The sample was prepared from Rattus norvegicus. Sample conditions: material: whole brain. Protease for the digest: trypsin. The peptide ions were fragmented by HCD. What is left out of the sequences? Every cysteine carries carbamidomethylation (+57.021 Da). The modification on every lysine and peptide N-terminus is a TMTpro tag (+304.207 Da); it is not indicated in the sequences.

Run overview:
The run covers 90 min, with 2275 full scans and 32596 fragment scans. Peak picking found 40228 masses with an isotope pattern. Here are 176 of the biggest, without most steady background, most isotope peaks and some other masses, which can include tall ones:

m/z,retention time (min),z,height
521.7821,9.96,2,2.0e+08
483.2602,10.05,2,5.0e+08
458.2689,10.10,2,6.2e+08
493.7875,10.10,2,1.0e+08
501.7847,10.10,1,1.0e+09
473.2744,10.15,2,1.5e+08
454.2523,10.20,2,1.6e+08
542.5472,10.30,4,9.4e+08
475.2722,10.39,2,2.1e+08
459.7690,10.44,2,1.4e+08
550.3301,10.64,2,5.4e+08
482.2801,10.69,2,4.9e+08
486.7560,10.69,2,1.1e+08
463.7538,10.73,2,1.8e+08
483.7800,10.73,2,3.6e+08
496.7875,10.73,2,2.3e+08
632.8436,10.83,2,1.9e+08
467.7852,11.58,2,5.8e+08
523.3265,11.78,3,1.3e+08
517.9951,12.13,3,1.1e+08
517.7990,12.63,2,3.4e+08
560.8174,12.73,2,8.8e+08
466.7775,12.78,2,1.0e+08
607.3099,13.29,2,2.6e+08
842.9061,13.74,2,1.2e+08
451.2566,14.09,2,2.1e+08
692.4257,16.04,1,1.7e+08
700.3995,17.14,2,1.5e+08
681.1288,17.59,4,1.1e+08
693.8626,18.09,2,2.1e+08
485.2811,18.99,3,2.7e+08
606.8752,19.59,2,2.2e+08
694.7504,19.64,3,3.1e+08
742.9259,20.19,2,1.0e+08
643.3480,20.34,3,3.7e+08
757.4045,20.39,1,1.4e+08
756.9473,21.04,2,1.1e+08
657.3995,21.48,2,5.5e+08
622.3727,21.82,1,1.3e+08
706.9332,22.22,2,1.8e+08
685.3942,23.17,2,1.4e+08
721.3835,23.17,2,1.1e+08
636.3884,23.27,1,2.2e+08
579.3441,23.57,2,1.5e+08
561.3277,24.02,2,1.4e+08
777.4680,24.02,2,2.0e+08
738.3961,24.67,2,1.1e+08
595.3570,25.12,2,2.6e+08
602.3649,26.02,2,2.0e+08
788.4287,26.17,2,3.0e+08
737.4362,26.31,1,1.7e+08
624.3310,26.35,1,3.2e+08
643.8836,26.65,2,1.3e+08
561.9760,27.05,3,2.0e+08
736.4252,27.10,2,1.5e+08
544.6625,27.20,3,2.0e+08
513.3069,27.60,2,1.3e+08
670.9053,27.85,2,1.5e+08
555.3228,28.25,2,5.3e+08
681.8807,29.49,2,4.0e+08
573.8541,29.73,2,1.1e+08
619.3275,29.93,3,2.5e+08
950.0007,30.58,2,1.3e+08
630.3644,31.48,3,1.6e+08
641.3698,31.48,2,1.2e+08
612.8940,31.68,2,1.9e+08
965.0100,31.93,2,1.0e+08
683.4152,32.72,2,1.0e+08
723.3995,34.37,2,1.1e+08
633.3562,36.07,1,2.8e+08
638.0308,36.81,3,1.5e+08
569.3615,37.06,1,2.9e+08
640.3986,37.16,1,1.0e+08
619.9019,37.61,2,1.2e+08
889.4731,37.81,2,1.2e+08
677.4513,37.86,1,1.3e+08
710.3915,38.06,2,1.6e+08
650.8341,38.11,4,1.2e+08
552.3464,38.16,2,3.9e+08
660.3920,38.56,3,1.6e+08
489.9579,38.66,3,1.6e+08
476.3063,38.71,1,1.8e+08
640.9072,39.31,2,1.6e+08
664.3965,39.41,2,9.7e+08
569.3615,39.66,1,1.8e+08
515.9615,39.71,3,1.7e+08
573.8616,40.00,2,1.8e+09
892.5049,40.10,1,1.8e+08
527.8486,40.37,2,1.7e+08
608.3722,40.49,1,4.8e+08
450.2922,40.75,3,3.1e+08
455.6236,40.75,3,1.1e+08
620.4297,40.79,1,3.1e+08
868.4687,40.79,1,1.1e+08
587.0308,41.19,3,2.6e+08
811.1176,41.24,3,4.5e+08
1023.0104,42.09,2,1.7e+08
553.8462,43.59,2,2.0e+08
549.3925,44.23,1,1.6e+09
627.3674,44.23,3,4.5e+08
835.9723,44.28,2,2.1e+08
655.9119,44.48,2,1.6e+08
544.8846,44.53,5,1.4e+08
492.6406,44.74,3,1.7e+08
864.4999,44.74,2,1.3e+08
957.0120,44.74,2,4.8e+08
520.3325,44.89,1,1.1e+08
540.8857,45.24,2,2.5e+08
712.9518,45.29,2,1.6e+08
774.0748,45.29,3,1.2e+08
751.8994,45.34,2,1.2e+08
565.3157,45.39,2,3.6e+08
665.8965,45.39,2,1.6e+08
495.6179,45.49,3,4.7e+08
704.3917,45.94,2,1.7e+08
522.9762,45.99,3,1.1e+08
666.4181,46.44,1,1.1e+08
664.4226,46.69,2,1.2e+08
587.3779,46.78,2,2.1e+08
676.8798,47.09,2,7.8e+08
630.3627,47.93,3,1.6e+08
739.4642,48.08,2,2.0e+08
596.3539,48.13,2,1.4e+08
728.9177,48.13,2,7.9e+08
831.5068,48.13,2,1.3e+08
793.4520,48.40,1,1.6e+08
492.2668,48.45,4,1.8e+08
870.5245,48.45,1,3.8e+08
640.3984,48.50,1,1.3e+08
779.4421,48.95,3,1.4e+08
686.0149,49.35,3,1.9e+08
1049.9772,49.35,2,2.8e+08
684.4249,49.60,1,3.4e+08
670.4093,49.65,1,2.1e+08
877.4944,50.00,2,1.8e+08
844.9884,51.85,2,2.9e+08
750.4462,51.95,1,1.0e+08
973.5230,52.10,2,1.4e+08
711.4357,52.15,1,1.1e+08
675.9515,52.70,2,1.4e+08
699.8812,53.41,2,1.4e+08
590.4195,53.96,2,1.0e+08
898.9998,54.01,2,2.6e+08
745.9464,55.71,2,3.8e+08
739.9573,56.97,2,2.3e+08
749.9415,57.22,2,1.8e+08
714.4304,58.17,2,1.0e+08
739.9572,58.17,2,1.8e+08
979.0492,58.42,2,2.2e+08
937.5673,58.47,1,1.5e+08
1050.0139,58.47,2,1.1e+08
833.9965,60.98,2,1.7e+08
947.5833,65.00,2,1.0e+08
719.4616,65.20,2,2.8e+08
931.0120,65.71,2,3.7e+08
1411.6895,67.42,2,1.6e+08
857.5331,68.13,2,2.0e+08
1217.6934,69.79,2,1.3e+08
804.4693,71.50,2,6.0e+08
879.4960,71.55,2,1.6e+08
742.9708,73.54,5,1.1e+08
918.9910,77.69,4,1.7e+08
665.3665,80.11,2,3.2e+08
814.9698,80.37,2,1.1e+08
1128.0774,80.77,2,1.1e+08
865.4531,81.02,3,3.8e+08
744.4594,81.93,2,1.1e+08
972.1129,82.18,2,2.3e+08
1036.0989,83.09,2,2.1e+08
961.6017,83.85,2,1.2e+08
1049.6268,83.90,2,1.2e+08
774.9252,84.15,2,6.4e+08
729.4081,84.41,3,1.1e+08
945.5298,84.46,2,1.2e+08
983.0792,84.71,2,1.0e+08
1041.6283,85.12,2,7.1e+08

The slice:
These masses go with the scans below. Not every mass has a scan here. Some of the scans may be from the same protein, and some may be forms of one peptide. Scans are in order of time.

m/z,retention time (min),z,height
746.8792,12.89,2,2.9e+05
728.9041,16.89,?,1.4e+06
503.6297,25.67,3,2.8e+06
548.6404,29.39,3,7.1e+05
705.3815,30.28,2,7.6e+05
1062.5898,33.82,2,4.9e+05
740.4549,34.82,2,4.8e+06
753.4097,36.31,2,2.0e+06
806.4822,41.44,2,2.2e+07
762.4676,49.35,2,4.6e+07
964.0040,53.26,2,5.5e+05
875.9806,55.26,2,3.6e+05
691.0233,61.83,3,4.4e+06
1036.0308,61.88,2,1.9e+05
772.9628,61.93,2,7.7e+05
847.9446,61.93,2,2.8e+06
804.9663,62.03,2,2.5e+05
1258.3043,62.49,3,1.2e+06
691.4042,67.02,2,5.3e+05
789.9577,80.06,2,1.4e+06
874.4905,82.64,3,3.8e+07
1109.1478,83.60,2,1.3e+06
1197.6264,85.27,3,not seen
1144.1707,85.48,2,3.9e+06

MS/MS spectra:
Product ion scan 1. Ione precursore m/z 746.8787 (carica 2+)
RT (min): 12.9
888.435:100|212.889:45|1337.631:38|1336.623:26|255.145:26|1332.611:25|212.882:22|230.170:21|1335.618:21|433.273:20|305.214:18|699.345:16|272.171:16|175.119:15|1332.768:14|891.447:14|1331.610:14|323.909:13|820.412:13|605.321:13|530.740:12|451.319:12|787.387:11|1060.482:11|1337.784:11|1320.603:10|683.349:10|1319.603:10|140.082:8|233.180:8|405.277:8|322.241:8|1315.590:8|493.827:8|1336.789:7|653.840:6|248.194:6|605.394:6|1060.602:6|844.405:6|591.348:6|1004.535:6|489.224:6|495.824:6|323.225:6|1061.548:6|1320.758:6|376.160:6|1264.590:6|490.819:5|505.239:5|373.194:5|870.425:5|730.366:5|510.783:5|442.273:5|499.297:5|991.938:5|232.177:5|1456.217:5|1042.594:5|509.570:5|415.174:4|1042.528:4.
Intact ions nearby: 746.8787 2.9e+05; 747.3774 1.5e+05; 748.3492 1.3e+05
Peak identities: 175.119 [y1]; 272.171 [y2]; 489.224 [y4]; 730.366 [y7]; 787.387 [y8]; 888.435 [y9]; 1060.482 [y11]; 530.740 [y11²⁺]; 433.273 [b1]; 605.321 [b3]; 820.412 [b6]; 891.447 [b7]; 1004.535 [b8]; 1061.548 [b9]; 255.145 [y2-NH3]; 415.174 [y3-NH3]; 870.425 [y9-H2O]; 405.277 [a1]; 305.214 [tag ion]
Peptide call: QGDTGGALGCPR (prob. 99%)
From: Solute carrier family 30, member 10 (Slc30a10, D3ZJB7)

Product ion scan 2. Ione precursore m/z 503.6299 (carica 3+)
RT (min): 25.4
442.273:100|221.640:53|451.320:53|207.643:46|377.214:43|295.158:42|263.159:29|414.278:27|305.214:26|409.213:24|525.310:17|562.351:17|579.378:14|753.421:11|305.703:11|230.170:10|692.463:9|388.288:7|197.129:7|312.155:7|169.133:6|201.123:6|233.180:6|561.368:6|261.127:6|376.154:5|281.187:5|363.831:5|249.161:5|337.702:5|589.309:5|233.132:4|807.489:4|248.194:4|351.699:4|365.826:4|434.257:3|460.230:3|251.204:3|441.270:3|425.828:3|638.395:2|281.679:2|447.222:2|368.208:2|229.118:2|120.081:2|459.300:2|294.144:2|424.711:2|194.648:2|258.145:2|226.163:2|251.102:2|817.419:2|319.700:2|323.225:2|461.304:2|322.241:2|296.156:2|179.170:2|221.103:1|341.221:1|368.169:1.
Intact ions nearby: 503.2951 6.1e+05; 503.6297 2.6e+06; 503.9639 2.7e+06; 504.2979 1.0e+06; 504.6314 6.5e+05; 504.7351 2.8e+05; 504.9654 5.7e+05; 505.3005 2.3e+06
Peak identities: 451.320 [y1]; 226.163 [y1²⁺]; 579.378 [y2]; 692.463 [y3]; 807.489 [y4]; 442.273 [b1]; 221.640 [b1²⁺]; 589.309 [b2]; 295.158 [b2²⁺]; 351.699 [b3²⁺]; 817.419 [b4]; 409.213 [b4²⁺]; 561.368 [y2-H2O]; 562.351 [y2-NH3]; 281.679 [y2-NH3²⁺]; 525.310 [b2-CH4SO]; 638.395 [b3-CH4SO]; 753.421 [b4-CH4SO]; 414.278 [a1]; 201.123 [internal-LD-CO]; 229.118 [internal-LD]; 233.132 [internal-M(ox)L-CO]; 261.127 [internal-M(ox)L]; 376.154 [internal-M(ox)LD]; 305.214 [tag ion]
Peptide call: HM(ox)LDLQK (prob. 99%)
From: Endophilin-B2 (Sh3glb2, Q5PPJ9)

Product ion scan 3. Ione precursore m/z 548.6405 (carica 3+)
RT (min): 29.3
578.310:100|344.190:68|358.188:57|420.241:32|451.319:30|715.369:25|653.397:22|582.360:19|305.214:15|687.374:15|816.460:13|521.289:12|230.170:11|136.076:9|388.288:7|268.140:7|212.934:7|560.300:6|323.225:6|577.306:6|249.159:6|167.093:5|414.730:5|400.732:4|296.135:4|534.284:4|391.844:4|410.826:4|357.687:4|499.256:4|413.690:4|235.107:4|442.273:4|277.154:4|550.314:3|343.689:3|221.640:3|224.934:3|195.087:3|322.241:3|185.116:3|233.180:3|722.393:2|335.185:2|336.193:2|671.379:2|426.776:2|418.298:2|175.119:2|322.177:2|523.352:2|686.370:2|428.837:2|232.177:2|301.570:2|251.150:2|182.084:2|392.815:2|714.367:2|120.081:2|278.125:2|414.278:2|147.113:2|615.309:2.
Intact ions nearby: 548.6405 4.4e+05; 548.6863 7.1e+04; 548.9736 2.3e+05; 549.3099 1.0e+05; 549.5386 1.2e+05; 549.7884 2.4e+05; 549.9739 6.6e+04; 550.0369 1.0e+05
Peak identities: 451.319 [y1]; 582.360 [y2]; 653.397 [y3]; 816.460 [y4]; 420.241 [b1]; 521.289 [b2]; 578.310 [b3]; 715.369 [b4]; 358.188 [b4²⁺]; 414.730 [b5²⁺]; 560.300 [b3-H2O]; 550.314 [a3]; 687.374 [a4]; 167.093 [internal-GH-CO]; 195.087 [internal-GH]; 235.107 [internal-YA]; 249.159 [internal-IY-CO]; 251.150 [internal-HI]; 277.154 [internal-IY]; 278.125 [internal-TGH-H2O]; 296.135 [internal-TGH]; 136.076 [imm Y]; 305.214 [tag ion]
Peptide call: DTGHIYAMK (prob. 99%)
From: non-specific serine/threonine protein kinase (Stk38l, A0ABK0LVI7)

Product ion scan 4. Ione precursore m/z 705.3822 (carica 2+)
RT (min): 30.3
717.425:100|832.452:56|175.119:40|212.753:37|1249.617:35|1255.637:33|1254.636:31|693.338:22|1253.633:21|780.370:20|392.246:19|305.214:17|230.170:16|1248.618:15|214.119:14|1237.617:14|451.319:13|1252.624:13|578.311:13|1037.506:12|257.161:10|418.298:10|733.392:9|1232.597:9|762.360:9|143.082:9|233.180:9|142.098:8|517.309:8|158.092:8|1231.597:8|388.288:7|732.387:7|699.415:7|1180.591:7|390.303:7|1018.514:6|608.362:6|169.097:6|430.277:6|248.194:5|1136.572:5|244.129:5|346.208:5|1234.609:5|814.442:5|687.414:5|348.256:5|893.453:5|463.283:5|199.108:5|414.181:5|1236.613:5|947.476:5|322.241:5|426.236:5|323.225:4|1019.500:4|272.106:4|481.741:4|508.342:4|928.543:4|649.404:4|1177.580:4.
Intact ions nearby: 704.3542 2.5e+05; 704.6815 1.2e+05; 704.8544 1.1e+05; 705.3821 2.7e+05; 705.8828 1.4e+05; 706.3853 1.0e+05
Peak identities: 175.119 [y1]; 430.277 [y4]; 517.309 [y5]; 717.425 [y7]; 832.452 [y8]; 947.476 [y9]; 1018.514 [y10]; 392.246 [b1]; 463.283 [b2]; 578.311 [b3]; 693.338 [b4]; 780.370 [b5]; 893.453 [b6]; 1037.506 [b8]; 1136.572 [b9]; 158.092 [y1-NH3]; 257.161 [y2-NH3]; 699.415 [y7-H2O]; 814.442 [y8-H2O]; 762.360 [b5-H2O]; 1019.500 [b8-H2O]; 244.129 [internal-SGV]; 305.214 [tag ion]
Peptide call: SADDSLSGVVR (prob. 99%)
From: Lethal(2) giant larvae protein homolog 1 (Llgl1, Q8K4K5)

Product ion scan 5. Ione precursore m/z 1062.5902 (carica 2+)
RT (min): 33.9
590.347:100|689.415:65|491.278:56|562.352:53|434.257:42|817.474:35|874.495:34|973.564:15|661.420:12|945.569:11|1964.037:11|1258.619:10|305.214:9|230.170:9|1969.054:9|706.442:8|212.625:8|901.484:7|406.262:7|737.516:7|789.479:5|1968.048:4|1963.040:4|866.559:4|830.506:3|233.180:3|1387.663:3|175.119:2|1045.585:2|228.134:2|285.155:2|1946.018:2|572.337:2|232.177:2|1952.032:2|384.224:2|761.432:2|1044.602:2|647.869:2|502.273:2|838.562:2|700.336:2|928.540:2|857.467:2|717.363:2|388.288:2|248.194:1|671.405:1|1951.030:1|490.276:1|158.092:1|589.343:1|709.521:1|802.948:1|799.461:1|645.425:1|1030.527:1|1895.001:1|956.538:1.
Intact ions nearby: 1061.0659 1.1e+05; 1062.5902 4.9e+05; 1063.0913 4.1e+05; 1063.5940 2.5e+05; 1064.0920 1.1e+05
Peak identities: 175.119 [y1]; 502.273 [y5]; 717.363 [y7]; 901.484 [y9]; 1030.527 [y10]; 1258.619 [y12]; 1387.663 [y13]; 737.516 [b1]; 866.559 [b2]; 761.432 [b8²⁺]; 158.092 [y1-NH3]; 700.336 [y7-NH3]; 802.948 [b9-H2O²⁺]; 709.521 [a1]; 838.562 [a2]; 305.214 [tag ion]
Peptide call: KEPMEALNTAQGAR (prob. 90%)
From: RGD1563224 protein (Tmem65, A1L1L9)

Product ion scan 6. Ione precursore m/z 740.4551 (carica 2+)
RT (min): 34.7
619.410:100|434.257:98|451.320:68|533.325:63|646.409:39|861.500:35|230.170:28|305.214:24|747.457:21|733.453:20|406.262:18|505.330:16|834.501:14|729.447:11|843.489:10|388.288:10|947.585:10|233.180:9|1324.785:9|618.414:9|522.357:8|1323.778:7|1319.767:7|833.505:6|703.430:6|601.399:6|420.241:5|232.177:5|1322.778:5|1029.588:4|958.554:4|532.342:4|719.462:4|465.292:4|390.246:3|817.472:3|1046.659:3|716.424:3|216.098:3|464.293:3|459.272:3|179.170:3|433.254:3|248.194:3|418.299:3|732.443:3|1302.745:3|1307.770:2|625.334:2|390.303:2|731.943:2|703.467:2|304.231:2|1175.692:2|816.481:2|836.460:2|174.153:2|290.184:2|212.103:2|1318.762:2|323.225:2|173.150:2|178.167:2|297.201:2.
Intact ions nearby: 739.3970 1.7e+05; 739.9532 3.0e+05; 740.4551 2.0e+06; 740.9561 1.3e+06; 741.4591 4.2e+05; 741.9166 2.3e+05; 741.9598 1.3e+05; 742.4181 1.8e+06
Peak identities: 451.320 [y1]; 522.357 [y2]; 619.410 [y3]; 733.453 [y4]; 834.501 [y5]; 947.585 [y6]; 1046.659 [y7]; 434.257 [b1]; 533.325 [b2]; 646.409 [b3]; 747.457 [b4]; 861.500 [b5]; 958.554 [b6]; 1029.588 [b7]; 601.399 [y3-H2O]; 716.424 [y4-NH3]; 817.472 [y5-NH3]; 465.292 [y6-H2O²⁺]; 729.447 [b4-H2O]; 843.489 [b5-H2O]; 406.262 [a1]; 505.330 [a2]; 618.414 [a3]; 719.462 [a4]; 833.505 [a5]; 731.943 [parent-NH3²⁺]; 212.103 [internal-NP]; 216.098 [internal-TN]; 305.214 [tag ion]; 732.443 [parent-NH3²⁺ M+1]
Peptide call: EVLTNPAK (prob. 99%)
From: Protein arginine methyltransferase NDUFAF7, mitochondrial (Ndufaf7, Q5XI79)

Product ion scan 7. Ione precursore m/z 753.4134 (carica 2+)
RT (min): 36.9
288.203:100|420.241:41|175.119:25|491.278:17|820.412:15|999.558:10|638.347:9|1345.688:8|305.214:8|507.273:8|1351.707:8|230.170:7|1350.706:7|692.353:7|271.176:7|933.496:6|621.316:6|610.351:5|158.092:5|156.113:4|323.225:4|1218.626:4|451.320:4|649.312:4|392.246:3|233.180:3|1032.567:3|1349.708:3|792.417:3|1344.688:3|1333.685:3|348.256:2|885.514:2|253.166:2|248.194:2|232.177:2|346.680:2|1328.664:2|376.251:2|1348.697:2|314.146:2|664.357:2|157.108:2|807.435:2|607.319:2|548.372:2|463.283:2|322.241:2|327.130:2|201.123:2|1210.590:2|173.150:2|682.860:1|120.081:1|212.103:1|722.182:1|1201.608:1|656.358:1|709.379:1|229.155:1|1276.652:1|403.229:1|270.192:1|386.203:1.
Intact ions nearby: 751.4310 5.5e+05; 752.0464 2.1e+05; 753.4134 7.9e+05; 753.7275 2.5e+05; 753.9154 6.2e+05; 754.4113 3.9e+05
Peak identities: 175.119 [y1]; 288.203 [y2]; 403.229 [y3]; 885.514 [y8]; 999.558 [y9]; 392.246 [b1]; 507.273 [b2]; 621.316 [b3]; 692.353 [b4]; 820.412 [b5]; 933.496 [b6]; 1032.567 [b7]; 1218.626 [b9]; 157.108 [y1-H2O]; 158.092 [y1-NH3]; 270.192 [y2-H2O]; 271.176 [y2-NH3]; 386.203 [y3-NH3]; 491.278 [y9-H2O²⁺]; 1201.608 [b9-NH3]; 664.357 [a4]; 792.417 [a5]; 314.146 [internal-NAQ]; 305.214 [tag ion]
Peptide call: SDNAQIVADIR (prob. 99%)
From: DNA-binding protein SMUBP-2 (Ighmbp2, Q9EQN5)

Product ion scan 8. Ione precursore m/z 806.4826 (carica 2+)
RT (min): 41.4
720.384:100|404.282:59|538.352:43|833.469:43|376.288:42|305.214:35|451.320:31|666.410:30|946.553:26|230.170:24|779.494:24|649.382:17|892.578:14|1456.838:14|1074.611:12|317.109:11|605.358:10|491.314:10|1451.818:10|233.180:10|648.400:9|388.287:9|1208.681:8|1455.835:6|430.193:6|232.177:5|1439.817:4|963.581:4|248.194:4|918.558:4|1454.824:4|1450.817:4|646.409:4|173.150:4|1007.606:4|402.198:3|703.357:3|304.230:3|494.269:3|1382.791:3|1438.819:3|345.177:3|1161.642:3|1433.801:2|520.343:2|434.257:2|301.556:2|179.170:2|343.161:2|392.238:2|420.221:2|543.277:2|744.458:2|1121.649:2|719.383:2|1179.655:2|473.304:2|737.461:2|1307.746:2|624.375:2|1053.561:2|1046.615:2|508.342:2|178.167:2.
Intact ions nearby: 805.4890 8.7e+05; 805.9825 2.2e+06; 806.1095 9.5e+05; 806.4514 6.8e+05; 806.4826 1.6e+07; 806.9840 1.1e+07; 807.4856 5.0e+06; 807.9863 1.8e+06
Peak identities: 451.320 [y1]; 538.352 [y2]; 666.410 [y3]; 779.494 [y4]; 892.578 [y5]; 1007.606 [y6]; 1121.649 [y7]; 1208.681 [y8]; 404.282 [b1]; 491.314 [b2]; 605.358 [b3]; 720.384 [b4]; 833.469 [b5]; 946.553 [b6]; 1074.611 [b7]; 1161.642 [b8]; 520.343 [y2-H2O]; 648.400 [y3-H2O]; 649.382 [y3-NH3]; 473.304 [b2-H2O]; 703.357 [b4-NH3]; 376.288 [a1]; 918.558 [a6]; 1046.615 [a7]; 317.109 [internal-SND]; 343.161 [internal-NDI]; 430.193 [internal-SNDI]; 305.214 [tag ion]
Peptide call: VSNDIIQSK (prob. 99%)
From: Neural cell adhesion molecule 2 (Ncam2, Q6RKB3)

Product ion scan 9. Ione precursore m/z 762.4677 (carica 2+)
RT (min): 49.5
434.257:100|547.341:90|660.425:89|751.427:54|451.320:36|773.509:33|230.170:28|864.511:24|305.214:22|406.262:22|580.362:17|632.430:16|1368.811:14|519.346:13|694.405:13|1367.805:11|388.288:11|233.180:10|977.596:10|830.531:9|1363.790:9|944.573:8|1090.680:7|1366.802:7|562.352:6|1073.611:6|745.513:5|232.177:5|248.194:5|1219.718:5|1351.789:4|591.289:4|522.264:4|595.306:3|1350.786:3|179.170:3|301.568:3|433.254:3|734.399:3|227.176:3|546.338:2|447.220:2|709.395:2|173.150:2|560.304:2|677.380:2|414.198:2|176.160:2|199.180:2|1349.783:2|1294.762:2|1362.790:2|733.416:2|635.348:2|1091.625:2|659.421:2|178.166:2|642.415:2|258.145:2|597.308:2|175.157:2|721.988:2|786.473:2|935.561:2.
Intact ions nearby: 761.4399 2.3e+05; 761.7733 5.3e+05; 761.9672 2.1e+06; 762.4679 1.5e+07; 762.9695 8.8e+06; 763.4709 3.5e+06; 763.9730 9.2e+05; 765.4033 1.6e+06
Peak identities: 451.320 [y1]; 580.362 [y2]; 694.405 [y3]; 751.427 [y4]; 864.511 [y5]; 977.596 [y6]; 1090.680 [y7]; 434.257 [b1]; 547.341 [b2]; 660.425 [b3]; 773.509 [b4]; 830.531 [b5]; 944.573 [b6]; 1073.611 [b7]; 562.352 [y2-H2O]; 677.380 [y3-NH3]; 733.416 [y4-H2O]; 734.399 [y4-NH3]; 642.415 [b3-H2O]; 406.262 [a1]; 519.346 [a2]; 632.430 [a3]; 745.513 [a4]; 199.180 [internal-LL-CO]; 227.176 [internal-LL]; 414.198 [internal-IGNE]; 305.214 [tag ion]
Peptide call: ELLIGNEK (prob. 99%)
From: Fibrinogen alpha chain (Fga, P06399)

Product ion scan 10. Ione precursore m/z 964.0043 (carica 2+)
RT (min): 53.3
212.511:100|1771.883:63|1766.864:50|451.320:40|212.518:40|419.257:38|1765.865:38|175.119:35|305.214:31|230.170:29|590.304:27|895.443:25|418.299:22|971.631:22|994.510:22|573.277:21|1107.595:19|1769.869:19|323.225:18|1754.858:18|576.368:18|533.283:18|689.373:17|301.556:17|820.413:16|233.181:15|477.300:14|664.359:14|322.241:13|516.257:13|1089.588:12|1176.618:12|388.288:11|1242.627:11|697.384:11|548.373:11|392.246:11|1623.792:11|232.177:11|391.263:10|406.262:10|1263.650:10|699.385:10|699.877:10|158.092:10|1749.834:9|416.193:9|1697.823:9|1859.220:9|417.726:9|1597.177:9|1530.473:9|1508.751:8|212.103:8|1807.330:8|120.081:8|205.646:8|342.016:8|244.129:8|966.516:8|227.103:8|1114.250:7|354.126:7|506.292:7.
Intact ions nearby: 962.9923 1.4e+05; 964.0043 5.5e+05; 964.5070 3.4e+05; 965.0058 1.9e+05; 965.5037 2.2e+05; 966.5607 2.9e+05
Peak identities: 175.119 [y1]; 533.283 [y4]; 590.304 [y5]; 689.373 [y6]; 820.413 [y7]; 1089.588 [y10]; 1176.618 [y11]; 1263.650 [y12]; 1508.751 [y15]; 419.257 [b1]; 506.292 [b2]; 664.359 [b4]; 895.443 [b7]; 994.510 [b8]; 1107.595 [b9]; 158.092 [y1-NH3]; 516.257 [y4-NH3]; 573.277 [y5-NH3]; 391.263 [a1]; 966.516 [a8]; 244.129 [internal-SGV]; 416.193 [internal-GPNF]; 120.081 [imm F]; 305.214 [tag ion]
Peptide call: NSGTSSGVLMVGPNFR (prob. 99%)
From: Casein kinase I isoform gamma-2 (Csnk1g2, Q62762)

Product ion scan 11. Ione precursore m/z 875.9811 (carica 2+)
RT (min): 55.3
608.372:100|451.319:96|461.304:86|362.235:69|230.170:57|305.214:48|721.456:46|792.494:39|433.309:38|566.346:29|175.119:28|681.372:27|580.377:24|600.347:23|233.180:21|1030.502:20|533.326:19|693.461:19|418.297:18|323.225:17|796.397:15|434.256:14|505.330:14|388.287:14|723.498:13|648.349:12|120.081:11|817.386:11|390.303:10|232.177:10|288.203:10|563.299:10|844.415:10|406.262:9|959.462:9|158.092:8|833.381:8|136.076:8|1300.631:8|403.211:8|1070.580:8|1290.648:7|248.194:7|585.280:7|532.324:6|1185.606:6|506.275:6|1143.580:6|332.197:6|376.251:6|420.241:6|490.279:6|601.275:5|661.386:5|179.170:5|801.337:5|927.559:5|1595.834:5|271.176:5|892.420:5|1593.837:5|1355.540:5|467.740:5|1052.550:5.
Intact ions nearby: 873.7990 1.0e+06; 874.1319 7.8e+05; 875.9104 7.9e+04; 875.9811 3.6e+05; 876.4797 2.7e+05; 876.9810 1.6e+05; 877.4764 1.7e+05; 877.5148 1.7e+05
Peak identities: 451.319 [y1]; 566.346 [y2]; 681.372 [y3]; 796.397 [y4]; 959.462 [y5]; 1030.502 [y6]; 1143.580 [y7]; 1290.648 [y8]; 362.235 [b1]; 461.304 [b2]; 608.372 [b3]; 721.456 [b4]; 792.494 [b5]; 1070.580 [b7]; 1185.606 [b8]; 1300.631 [b9]; 433.309 [a2]; 580.377 [a3]; 693.461 [a4]; 332.197 [internal-FIA]; 120.081 [imm F]; 136.076 [imm Y]; 305.214 [tag ion]
Peptide call: GVFIAYDDDK (prob. 99%)
From: WD repeat-containing protein 19 (Wdr19, F1LV01)

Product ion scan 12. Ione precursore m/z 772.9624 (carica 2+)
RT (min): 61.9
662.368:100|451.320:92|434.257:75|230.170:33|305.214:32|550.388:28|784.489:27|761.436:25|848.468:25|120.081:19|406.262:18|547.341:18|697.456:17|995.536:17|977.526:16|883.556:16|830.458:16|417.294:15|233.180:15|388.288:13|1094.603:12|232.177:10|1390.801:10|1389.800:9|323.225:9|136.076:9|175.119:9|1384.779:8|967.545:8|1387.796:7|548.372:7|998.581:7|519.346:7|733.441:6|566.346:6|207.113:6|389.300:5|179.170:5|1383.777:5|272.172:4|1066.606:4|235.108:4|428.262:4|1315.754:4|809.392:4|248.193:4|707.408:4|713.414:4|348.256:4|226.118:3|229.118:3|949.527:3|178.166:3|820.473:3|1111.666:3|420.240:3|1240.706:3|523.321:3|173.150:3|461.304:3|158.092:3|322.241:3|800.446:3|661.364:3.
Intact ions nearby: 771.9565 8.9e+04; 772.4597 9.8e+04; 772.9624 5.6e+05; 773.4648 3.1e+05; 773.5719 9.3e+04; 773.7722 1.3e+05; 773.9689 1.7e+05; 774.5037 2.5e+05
Peak identities: 451.320 [y1]; 550.388 [y2]; 697.456 [y3]; 784.489 [y4]; 883.556 [y5]; 998.581 [y6]; 1111.666 [y7]; 434.257 [b1]; 547.341 [b2]; 662.368 [b3]; 761.436 [b4]; 848.468 [b5]; 995.536 [b6]; 1094.603 [b7]; 830.458 [b5-H2O]; 977.526 [b6-H2O]; 406.262 [a1]; 519.346 [a2]; 733.441 [a4]; 820.473 [a5]; 967.545 [a6]; 1066.606 [a7]; 207.113 [internal-SF-CO]; 229.118 [internal-ID]; 235.108 [internal-SF]; 120.081 [imm F]; 305.214 [tag ion]
Peptide call: EIDVSFVK (prob. 99%)
From: Ephrin type-B receptor 1 (Ephb1, P09759)

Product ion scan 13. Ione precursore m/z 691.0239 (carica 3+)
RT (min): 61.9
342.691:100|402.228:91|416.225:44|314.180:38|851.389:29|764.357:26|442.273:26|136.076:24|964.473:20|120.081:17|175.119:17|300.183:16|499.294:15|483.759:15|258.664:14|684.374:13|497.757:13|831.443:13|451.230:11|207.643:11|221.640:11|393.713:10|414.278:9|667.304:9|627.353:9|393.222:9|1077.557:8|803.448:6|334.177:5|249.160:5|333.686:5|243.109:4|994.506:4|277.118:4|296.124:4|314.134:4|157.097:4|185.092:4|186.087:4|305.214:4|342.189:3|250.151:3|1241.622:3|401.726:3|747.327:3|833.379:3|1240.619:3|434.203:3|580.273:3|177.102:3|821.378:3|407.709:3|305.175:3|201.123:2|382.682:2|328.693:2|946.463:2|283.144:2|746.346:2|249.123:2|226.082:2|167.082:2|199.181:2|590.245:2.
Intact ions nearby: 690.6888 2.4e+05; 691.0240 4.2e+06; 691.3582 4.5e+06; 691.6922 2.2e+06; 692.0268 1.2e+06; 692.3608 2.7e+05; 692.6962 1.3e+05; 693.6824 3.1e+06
Peak identities: 175.119 [y1]; 451.230 [y3]; 580.273 [y4]; 667.304 [y5]; 764.357 [y6]; 382.682 [y6²⁺]; 851.389 [y7]; 964.473 [y8]; 1077.557 [y9]; 1240.619 [y10]; 442.273 [b1]; 221.640 [b1²⁺]; 499.294 [b2]; 250.151 [b2²⁺]; 627.353 [b3]; 314.180 [b3²⁺]; 684.374 [b4]; 342.691 [b4²⁺]; 831.443 [b5]; 416.225 [b5²⁺]; 994.506 [b6]; 497.757 [b6²⁺]; 434.203 [y3-NH3]; 746.346 [y6-H2O]; 747.327 [y6-NH3]; 833.379 [y7-H2O]; 946.463 [y8-H2O]; 305.175 [b3-H2O²⁺]; 333.686 [b4-H2O²⁺]; 334.177 [b4-NH3²⁺]; 407.709 [b5-NH3²⁺]; 414.278 [a1]; 803.448 [a5]; 157.097 [internal-SP-CO]; 167.082 [internal-SP-H2O]; 185.092 [internal-SP]; 186.087 [internal-GQ]; 201.123 [internal-IS]; 243.109 [internal-GQG]; 249.123 [internal-EF-CO]; 277.118 [internal-EF]; 296.124 [internal-PSE-H2O]; 314.134 [internal-PSE]; 590.245 [internal-PSEFE]; 120.081 [imm F]; 136.076 [imm Y]; 305.214 [tag ion]; 1241.622 [y10 M+1]
Peptide call: HGQGFYLISPSEFER (prob. 99%)
From: Lethal(2) giant larvae protein homolog 1 (Llgl1, Q8K4K5)

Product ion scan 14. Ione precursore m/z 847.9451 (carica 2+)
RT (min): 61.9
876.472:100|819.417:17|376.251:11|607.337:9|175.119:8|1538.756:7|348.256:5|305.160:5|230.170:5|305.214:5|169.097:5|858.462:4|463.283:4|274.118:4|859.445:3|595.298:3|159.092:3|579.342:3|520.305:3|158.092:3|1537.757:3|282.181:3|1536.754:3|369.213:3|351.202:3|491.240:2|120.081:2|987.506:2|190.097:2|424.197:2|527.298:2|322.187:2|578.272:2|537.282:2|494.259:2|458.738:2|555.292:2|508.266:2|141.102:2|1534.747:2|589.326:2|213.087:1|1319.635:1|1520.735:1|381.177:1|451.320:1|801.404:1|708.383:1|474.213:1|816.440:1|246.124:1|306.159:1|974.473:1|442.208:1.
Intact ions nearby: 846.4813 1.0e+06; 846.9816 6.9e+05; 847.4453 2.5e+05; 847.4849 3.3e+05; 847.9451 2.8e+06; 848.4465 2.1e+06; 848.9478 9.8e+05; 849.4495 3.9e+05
Peak identities: 175.119 [y1]; 322.187 [y2]; 508.266 [y3]; 595.298 [y4]; 708.383 [y5]; 876.472 [y7]; 1319.635 [y12]; 376.251 [b1]; 463.283 [b2]; 520.305 [b3]; 607.337 [b4]; 819.417 [b6]; 987.506 [b8]; 158.092 [y1-NH3]; 305.160 [y2-NH3]; 491.240 [y3-NH3]; 578.272 [y4-NH3]; 858.462 [y7-H2O]; 859.445 [y7-NH3]; 974.473 [y8-NH3]; 589.326 [b4-H2O]; 801.404 [b6-H2O]; 348.256 [a1]; 579.342 [a4]; 141.102 [internal-PA-CO]; 169.097 [internal-PA]; 213.087 [internal-PD]; 246.124 [internal-SW-CO]; 274.118 [internal-SW]; 282.181 [internal-PAI]; 369.213 [internal-PAIS]; 381.177 [internal-PDPA]; 494.259 [internal-PDPAI]; 555.292 [internal-PAISW]; 120.081 [imm F]; 159.092 [imm W]; 305.214 [tag ion]
Peptide call: ASGSPDPAISWFR (prob. 99%)
From: Neural cell adhesion molecule 2 (Ncam2, Q6RKB3)

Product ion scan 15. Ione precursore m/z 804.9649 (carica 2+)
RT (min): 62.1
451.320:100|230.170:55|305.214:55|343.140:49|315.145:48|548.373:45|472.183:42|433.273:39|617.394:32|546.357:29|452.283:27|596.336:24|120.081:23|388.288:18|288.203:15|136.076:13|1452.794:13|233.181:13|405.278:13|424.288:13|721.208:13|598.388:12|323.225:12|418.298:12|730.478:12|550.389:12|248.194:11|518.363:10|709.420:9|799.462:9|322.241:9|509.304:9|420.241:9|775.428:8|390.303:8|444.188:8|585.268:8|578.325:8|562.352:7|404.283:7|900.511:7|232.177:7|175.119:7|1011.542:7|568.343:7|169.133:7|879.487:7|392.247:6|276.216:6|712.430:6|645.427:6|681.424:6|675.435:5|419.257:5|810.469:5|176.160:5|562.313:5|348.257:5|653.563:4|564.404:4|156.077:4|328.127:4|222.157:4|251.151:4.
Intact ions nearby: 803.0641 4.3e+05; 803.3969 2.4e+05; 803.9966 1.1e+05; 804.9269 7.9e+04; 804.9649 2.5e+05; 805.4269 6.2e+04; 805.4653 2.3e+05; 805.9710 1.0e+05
Peak identities: 451.320 [y1]; 598.388 [y2]; 712.430 [y3]; 799.462 [y4]; 900.511 [y5]; 452.283 [b1]; 509.304 [b2]; 596.336 [b3]; 709.420 [b4]; 810.469 [b5]; 1011.542 [b7]; 578.325 [b3-H2O]; 879.487 [b6-H2O]; 424.288 [a1]; 568.343 [a3]; 681.424 [a4]; 120.081 [imm F]; 305.214 [tag ion]
Peptide call: FGSLTSNFK (prob. 99%)
From: Fibrinogen alpha chain (Fga, P06399)

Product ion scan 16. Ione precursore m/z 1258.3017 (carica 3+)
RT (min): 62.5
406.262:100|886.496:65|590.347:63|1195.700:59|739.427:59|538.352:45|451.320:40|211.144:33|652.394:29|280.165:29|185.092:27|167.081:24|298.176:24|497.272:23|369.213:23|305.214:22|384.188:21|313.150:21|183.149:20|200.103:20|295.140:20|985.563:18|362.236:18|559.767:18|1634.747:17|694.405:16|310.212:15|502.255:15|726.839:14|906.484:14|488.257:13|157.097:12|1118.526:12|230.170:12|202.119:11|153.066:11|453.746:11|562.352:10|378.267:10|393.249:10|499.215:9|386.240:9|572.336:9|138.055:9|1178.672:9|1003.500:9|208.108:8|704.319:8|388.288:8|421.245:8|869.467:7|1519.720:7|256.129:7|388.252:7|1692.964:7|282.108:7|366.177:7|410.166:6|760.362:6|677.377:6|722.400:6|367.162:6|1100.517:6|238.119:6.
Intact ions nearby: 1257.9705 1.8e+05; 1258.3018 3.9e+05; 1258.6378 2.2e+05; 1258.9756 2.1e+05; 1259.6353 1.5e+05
Peak identities: 451.320 [y1]; 538.352 [y2]; 652.394 [y3]; 739.427 [y4]; 886.496 [y5]; 985.563 [y6]; 1195.700 [y8]; 406.262 [b1]; 590.347 [b3]; 677.377 [b4]; 722.400 [y4-NH3]; 869.467 [y5-NH3]; 1178.672 [y8-NH3]; 572.336 [b3-H2O]; 1003.500 [b7-CH4SO]; 1118.526 [b8-CH4SO]; 1519.720 [b12-CH4SO]; 1634.747 [b13-CH4SO]; 378.267 [a1]; 562.352 [a3]; 157.097 [internal-PS-CO]; 167.081 [internal-PS-H2O]; 183.149 [internal-PL-CO]; 185.092 [internal-PS]; 200.103 [internal-QA]; 211.144 [internal-PL]; 238.119 [internal-APS-H2O]; 256.129 [internal-APS]; 280.165 [internal-PSL-H2O]; 295.140 [internal-PSQ-H2O]; 298.176 [internal-PSL]; 310.212 [internal-PLV]; 313.150 [internal-PSQ]; 369.213 [internal-APSL]; 384.188 [internal-PSQA]; 497.272 [internal-PSLAQ]; 305.214 [tag ion]
Peptide call: TPSSM(ox)ENDSSNLDPSQAPSLAQPLVFSNSK (prob. 90%)
From: Ubiquitin associated protein 2-like (Ubap2l, A0A8I5ZUK2)

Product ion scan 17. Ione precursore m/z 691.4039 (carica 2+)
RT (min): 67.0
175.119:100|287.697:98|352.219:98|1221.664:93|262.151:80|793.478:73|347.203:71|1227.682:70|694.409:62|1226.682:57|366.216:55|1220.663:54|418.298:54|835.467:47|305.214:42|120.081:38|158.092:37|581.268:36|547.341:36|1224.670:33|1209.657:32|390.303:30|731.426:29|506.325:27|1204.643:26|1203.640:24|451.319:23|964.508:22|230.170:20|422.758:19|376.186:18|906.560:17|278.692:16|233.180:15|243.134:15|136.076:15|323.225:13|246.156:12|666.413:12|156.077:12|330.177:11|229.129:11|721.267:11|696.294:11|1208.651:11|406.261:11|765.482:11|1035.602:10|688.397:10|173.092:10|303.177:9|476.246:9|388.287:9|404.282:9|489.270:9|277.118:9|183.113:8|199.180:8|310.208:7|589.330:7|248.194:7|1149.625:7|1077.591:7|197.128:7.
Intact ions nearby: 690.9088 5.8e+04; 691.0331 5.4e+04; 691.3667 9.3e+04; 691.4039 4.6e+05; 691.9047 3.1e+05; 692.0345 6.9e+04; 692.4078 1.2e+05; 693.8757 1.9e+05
Peak identities: 175.119 [y1]; 246.156 [y2]; 347.203 [y3]; 476.246 [y4]; 589.330 [y5]; 688.397 [y6]; 835.467 [y7]; 964.508 [y8]; 418.298 [b1]; 547.341 [b2]; 694.409 [b3]; 793.478 [b4]; 906.560 [b5]; 1035.602 [b6]; 158.092 [y1-NH3]; 229.129 [y2-NH3]; 330.177 [y3-NH3]; 390.303 [a1]; 666.413 [a3]; 765.482 [a4]; 376.186 [internal-EFV]; 489.270 [internal-EFVI]; 120.081 [imm F]; 305.214 [tag ion]
Peptide call: IEFVIETAR (prob. 99%)
From: Probable E3 ubiquitin-protein ligase IRF2BPL (Irf2bpl, Q5EIC4)

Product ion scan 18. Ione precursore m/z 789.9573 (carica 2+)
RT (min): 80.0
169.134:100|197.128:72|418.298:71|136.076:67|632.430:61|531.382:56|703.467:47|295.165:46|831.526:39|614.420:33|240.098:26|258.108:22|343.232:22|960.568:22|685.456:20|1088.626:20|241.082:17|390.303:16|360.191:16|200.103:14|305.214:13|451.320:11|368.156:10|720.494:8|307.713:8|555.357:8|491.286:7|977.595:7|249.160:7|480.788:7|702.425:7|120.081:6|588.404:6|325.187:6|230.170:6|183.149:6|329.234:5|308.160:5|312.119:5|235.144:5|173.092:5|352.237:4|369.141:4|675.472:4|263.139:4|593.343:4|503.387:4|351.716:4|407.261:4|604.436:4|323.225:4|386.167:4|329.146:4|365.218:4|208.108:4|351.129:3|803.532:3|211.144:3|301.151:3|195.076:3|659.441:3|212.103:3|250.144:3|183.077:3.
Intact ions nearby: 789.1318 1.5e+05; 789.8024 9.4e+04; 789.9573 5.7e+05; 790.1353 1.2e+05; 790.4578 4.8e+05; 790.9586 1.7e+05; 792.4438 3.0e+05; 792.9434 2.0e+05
Peak identities: 295.165 [y2]; 491.286 [y4]; 418.298 [b1]; 531.382 [b2]; 632.430 [b3]; 703.467 [b4]; 831.526 [b5]; 960.568 [b6]; 1088.626 [b7]; 614.420 [b3-H2O]; 685.456 [b4-H2O]; 390.303 [a1]; 503.387 [a2]; 604.436 [a3]; 675.472 [a4]; 803.532 [a5]; 169.134 [internal-PV-CO]; 173.092 [internal-TA]; 197.128 [internal-PV]; 200.103 [internal-AQ]; 235.144 [internal-VY-CO]; 240.098 [internal-QE-H2O]; 258.108 [internal-QE]; 263.139 [internal-VY]; 301.151 [internal-TAQ]; 325.187 [internal-QPV]; 329.146 [internal-AQE]; 360.191 [internal-PVY]; 368.156 [internal-QEQ-H2O]; 386.167 [internal-QEQ]; 136.076 [imm Y]; 305.214 [tag ion]
Peptide call: LLTAQEQPVYI (prob. 99%)
From: Amyloid-beta A4 precursor protein-binding family A member 1 (Apba1, O35430)

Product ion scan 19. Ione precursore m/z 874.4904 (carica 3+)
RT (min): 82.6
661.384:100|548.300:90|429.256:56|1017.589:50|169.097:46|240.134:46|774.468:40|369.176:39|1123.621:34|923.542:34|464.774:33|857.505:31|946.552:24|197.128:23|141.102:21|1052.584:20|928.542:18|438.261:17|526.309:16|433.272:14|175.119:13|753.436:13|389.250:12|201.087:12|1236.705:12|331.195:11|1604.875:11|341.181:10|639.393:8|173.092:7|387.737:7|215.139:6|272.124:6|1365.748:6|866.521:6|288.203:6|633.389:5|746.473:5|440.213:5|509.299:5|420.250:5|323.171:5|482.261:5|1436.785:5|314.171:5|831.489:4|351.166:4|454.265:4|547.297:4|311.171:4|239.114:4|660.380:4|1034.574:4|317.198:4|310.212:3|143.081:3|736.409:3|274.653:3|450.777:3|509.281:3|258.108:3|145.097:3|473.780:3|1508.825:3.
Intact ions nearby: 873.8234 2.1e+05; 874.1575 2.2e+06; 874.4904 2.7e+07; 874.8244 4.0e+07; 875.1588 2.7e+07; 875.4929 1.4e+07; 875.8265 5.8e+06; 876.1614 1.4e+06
Peak identities: 175.119 [y1]; 288.203 [y2]; 389.250 [y3]; 526.309 [y4]; 639.393 [y5]; 753.436 [y6]; 866.521 [y7]; 923.542 [y8]; 1052.584 [y9]; 1123.621 [y10]; 1236.705 [y11]; 1365.748 [y12]; 1436.785 [y13]; 1604.875 [y15]; 433.272 [b1]; 548.300 [b2]; 661.384 [b3]; 774.468 [b4]; 946.552 [b6]; 1017.589 [b7]; 509.281 [y4-NH3]; 736.409 [y6-NH3]; 1034.574 [y9-H2O]; 857.505 [b5-H2O]; 928.542 [b6-H2O]; 633.389 [a3]; 746.473 [a4]; 141.102 [internal-AP-CO]; 143.081 [internal-AA]; 145.097 [internal-TA-CO]; 169.097 [internal-AP]; 173.092 [internal-TA]; 197.128 [internal-LT-H2O]; 201.087 [internal-AE]; 215.139 [internal-LT]; 239.114 [internal-HT]; 240.134 [internal-AAP]; 258.108 [internal-AEG]; 272.124 [internal-AAE]; 311.171 [internal-AAPA]; 314.171 [internal-AEI]; 341.181 [internal-TAAP]; 369.176 [internal-PAAE]; 482.261 [internal-PAAEI]
Peptide call: QDLLTAAPAAEIAEGLNLHTIR (prob. 99%)
From: ADP-ribosylation factor-like protein 3 (Arl3, P37996)

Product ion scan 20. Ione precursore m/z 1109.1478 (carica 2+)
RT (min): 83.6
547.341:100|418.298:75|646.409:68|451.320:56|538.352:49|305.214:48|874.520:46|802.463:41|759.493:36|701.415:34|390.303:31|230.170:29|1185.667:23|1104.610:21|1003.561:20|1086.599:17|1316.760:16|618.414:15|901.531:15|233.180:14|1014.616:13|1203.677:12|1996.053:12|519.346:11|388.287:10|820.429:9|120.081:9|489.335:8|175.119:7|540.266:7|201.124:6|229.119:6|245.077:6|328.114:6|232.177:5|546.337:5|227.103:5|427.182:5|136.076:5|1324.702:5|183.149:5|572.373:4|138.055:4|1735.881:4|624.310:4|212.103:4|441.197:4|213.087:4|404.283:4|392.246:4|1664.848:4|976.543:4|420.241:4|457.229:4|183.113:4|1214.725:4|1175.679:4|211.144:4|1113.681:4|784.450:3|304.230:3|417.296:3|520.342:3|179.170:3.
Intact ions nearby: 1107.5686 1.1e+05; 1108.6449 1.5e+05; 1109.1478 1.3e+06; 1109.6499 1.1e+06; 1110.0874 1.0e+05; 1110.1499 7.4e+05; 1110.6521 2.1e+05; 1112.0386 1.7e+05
Peak identities: 451.320 [y1]; 538.352 [y2]; 701.415 [y3]; 802.463 [y4]; 901.531 [y5]; 1014.616 [y6]; 1113.681 [y7]; 1214.725 [y8]; 418.298 [b1]; 547.341 [b2]; 646.409 [b3]; 759.493 [b4]; 874.520 [b5]; 1003.561 [b6]; 1104.610 [b7]; 1203.677 [b8]; 1316.760 [b9]; 520.342 [y2-H2O]; 784.450 [y4-H2O]; 1086.599 [b7-H2O]; 1185.667 [b8-H2O]; 390.303 [a1]; 519.346 [a2]; 618.414 [a3]; 1175.679 [a8]; 183.113 [internal-TV-H2O]; 201.124 [internal-TV]; 229.119 [internal-EV]; 245.077 [internal-DE]; 457.229 [internal-EVID]; 136.076 [imm Y]; 305.214 [tag ion]
Peptide call: LEVIDETVLVTYSK (prob. 99%)
From: Cation-independent mannose-6-phosphate receptor (Igf2r, G3V824)

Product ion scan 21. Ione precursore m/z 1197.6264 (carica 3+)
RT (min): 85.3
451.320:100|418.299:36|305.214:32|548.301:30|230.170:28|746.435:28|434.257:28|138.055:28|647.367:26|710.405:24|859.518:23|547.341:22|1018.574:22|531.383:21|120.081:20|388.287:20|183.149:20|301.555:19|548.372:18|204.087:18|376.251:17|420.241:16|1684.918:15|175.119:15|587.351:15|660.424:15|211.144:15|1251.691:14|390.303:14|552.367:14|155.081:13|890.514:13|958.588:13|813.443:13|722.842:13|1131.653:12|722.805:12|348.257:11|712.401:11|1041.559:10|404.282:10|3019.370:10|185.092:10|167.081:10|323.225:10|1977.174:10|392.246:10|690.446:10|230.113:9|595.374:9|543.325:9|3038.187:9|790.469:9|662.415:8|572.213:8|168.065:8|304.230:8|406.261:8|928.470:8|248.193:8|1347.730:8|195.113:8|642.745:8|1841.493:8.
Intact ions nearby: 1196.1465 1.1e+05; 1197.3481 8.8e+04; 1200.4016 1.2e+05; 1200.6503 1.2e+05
Peak identities: 451.320 [y1]; 552.367 [y2]; 712.401 [y3]; 813.443 [y4]; 928.470 [y5]; 1041.559 [y6]; 1251.691 [y8]; 418.299 [b1]; 531.383 [b2]; 660.424 [b3]; 890.514 [b5]; 1018.574 [b6]; 1131.653 [b7]; 390.303 [a1]; 120.081 [imm F]; 305.214 [tag ion]
Peptide call: LLEETQLDM(ox)SEFDNLLQPIIDTCTK (prob. 90%)
From: Calcium homeostasis endoplasmic reticulum protein (Cherp, D3ZAX5)

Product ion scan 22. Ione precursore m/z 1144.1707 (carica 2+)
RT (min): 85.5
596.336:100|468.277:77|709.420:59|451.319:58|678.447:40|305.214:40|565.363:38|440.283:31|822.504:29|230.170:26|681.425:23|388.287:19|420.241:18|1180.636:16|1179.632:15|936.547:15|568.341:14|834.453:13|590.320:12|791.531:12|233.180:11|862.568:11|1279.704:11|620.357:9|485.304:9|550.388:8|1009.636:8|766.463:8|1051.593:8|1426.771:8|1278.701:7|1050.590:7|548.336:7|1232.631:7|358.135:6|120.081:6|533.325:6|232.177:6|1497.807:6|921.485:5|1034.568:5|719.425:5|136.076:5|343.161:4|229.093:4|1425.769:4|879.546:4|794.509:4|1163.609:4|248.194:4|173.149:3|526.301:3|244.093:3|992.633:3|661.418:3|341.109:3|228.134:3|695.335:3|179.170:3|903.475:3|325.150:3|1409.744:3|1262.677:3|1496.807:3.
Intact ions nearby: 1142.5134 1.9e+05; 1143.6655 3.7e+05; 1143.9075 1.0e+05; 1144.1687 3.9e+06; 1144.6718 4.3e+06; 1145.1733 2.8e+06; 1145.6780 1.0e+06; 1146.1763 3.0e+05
Peak identities: 451.319 [y1]; 565.363 [y2]; 678.447 [y3]; 791.531 [y4]; 862.568 [y5]; 1009.636 [y6]; 468.277 [b1]; 596.336 [b2]; 709.420 [b3]; 822.504 [b4]; 936.547 [b5]; 1050.590 [b6]; 1179.632 [b7]; 1278.701 [b8]; 1425.769 [b9]; 1496.807 [b10]; 548.336 [y2-NH3]; 661.418 [y3-NH3]; 440.283 [a1]; 568.341 [a2]; 681.425 [a3]; 794.509 [a4]; 228.134 [internal-LN]; 229.093 [internal-NN]; 244.093 [internal-NE]; 325.150 [internal-NEV-H2O]; 343.161 [internal-NEV]; 358.135 [internal-NNE]; 120.081 [imm F]; 136.076 [imm Y]; 305.214 [tag ion]; 1051.593 [b6 M+1]; 1180.636 [b7 M+1]; 1279.704 [b8 M+1]
Peptide call: YQILNNEVFAILNK (prob. 99%)
From: Cytoplasmic FMR1-interacting protein (Cyfip2, D3ZX82)

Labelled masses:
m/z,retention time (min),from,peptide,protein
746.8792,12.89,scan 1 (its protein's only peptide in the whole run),QGDTGGALGCPR,Slc30a10 (rests on one peptide)
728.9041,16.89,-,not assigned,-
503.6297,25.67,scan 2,HM(ox)LDLQK,Sh3glb2
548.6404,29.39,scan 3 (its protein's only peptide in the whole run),DTGHIYAMK,Stk38l (rests on one peptide)
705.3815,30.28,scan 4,SADDSLSGVVR,Llgl1
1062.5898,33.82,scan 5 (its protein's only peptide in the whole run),KEPMEALNTAQGAR,Tmem65 (rests on one peptide)
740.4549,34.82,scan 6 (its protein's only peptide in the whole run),EVLTNPAK,Ndufaf7 (rests on one peptide)
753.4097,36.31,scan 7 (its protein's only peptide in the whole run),SDNAQIVADIR,Ighmbp2 (rests on one peptide)
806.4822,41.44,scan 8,VSNDIIQSK,Ncam2
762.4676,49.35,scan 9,ELLIGNEK,Fga
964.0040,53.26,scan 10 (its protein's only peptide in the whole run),NSGTSSGVLMVGPNFR,Csnk1g2 (rests on one peptide)
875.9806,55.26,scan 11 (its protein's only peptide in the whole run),GVFIAYDDDK,Wdr19 (rests on one peptide)
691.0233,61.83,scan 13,HGQGFYLISPSEFER,Llgl1
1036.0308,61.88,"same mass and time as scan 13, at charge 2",HGQGFYLISPSEFER,Llgl1
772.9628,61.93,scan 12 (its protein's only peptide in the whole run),EIDVSFVK,Ephb1 (rests on one peptide)
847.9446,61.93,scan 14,ASGSPDPAISWFR,Ncam2
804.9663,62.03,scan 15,FGSLTSNFK,Fga
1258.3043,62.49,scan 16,TPSSM(ox)ENDSSNLDPSQAPSLAQPLVFSNSK,Ubap2l
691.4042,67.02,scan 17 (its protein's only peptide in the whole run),IEFVIETAR,Irf2bpl (rests on one peptide)
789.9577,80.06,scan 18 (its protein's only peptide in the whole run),LLTAQEQPVYI,Apba1 (rests on one peptide)
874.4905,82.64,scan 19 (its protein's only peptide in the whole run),QDLLTAAPAAEIAEGLNLHTIR,Arl3 (rests on one peptide)
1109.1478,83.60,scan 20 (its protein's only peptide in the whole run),LEVIDETVLVTYSK,Igf2r (rests on one peptide)
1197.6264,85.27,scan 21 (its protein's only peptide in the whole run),LLEETQLDM(ox)SEFDNLLQPIIDTCTK,Cherp (rests on one peptide)
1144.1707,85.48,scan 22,YQILNNEVFAILNK,Cyfip2

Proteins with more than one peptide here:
- Scans 4 and 13: 2 peptides of Lethal(2) giant larvae protein homolog 1 (Llgl1, Q8K4K5). These scans cover residues 713-723 and 919-933 of its 1036 residues.
- Scans 8 and 14: 2 peptides of Neural cell adhesion molecule 2 (Ncam2, Q6RKB3). These scans cover residues 234-246 and 823-831 of its 837 residues.
- Scans 9 and 15: 2 peptides of Fibrinogen alpha chain (Fga, P06399). These scans cover residues 384-391 and 468-476 of its 782 residues.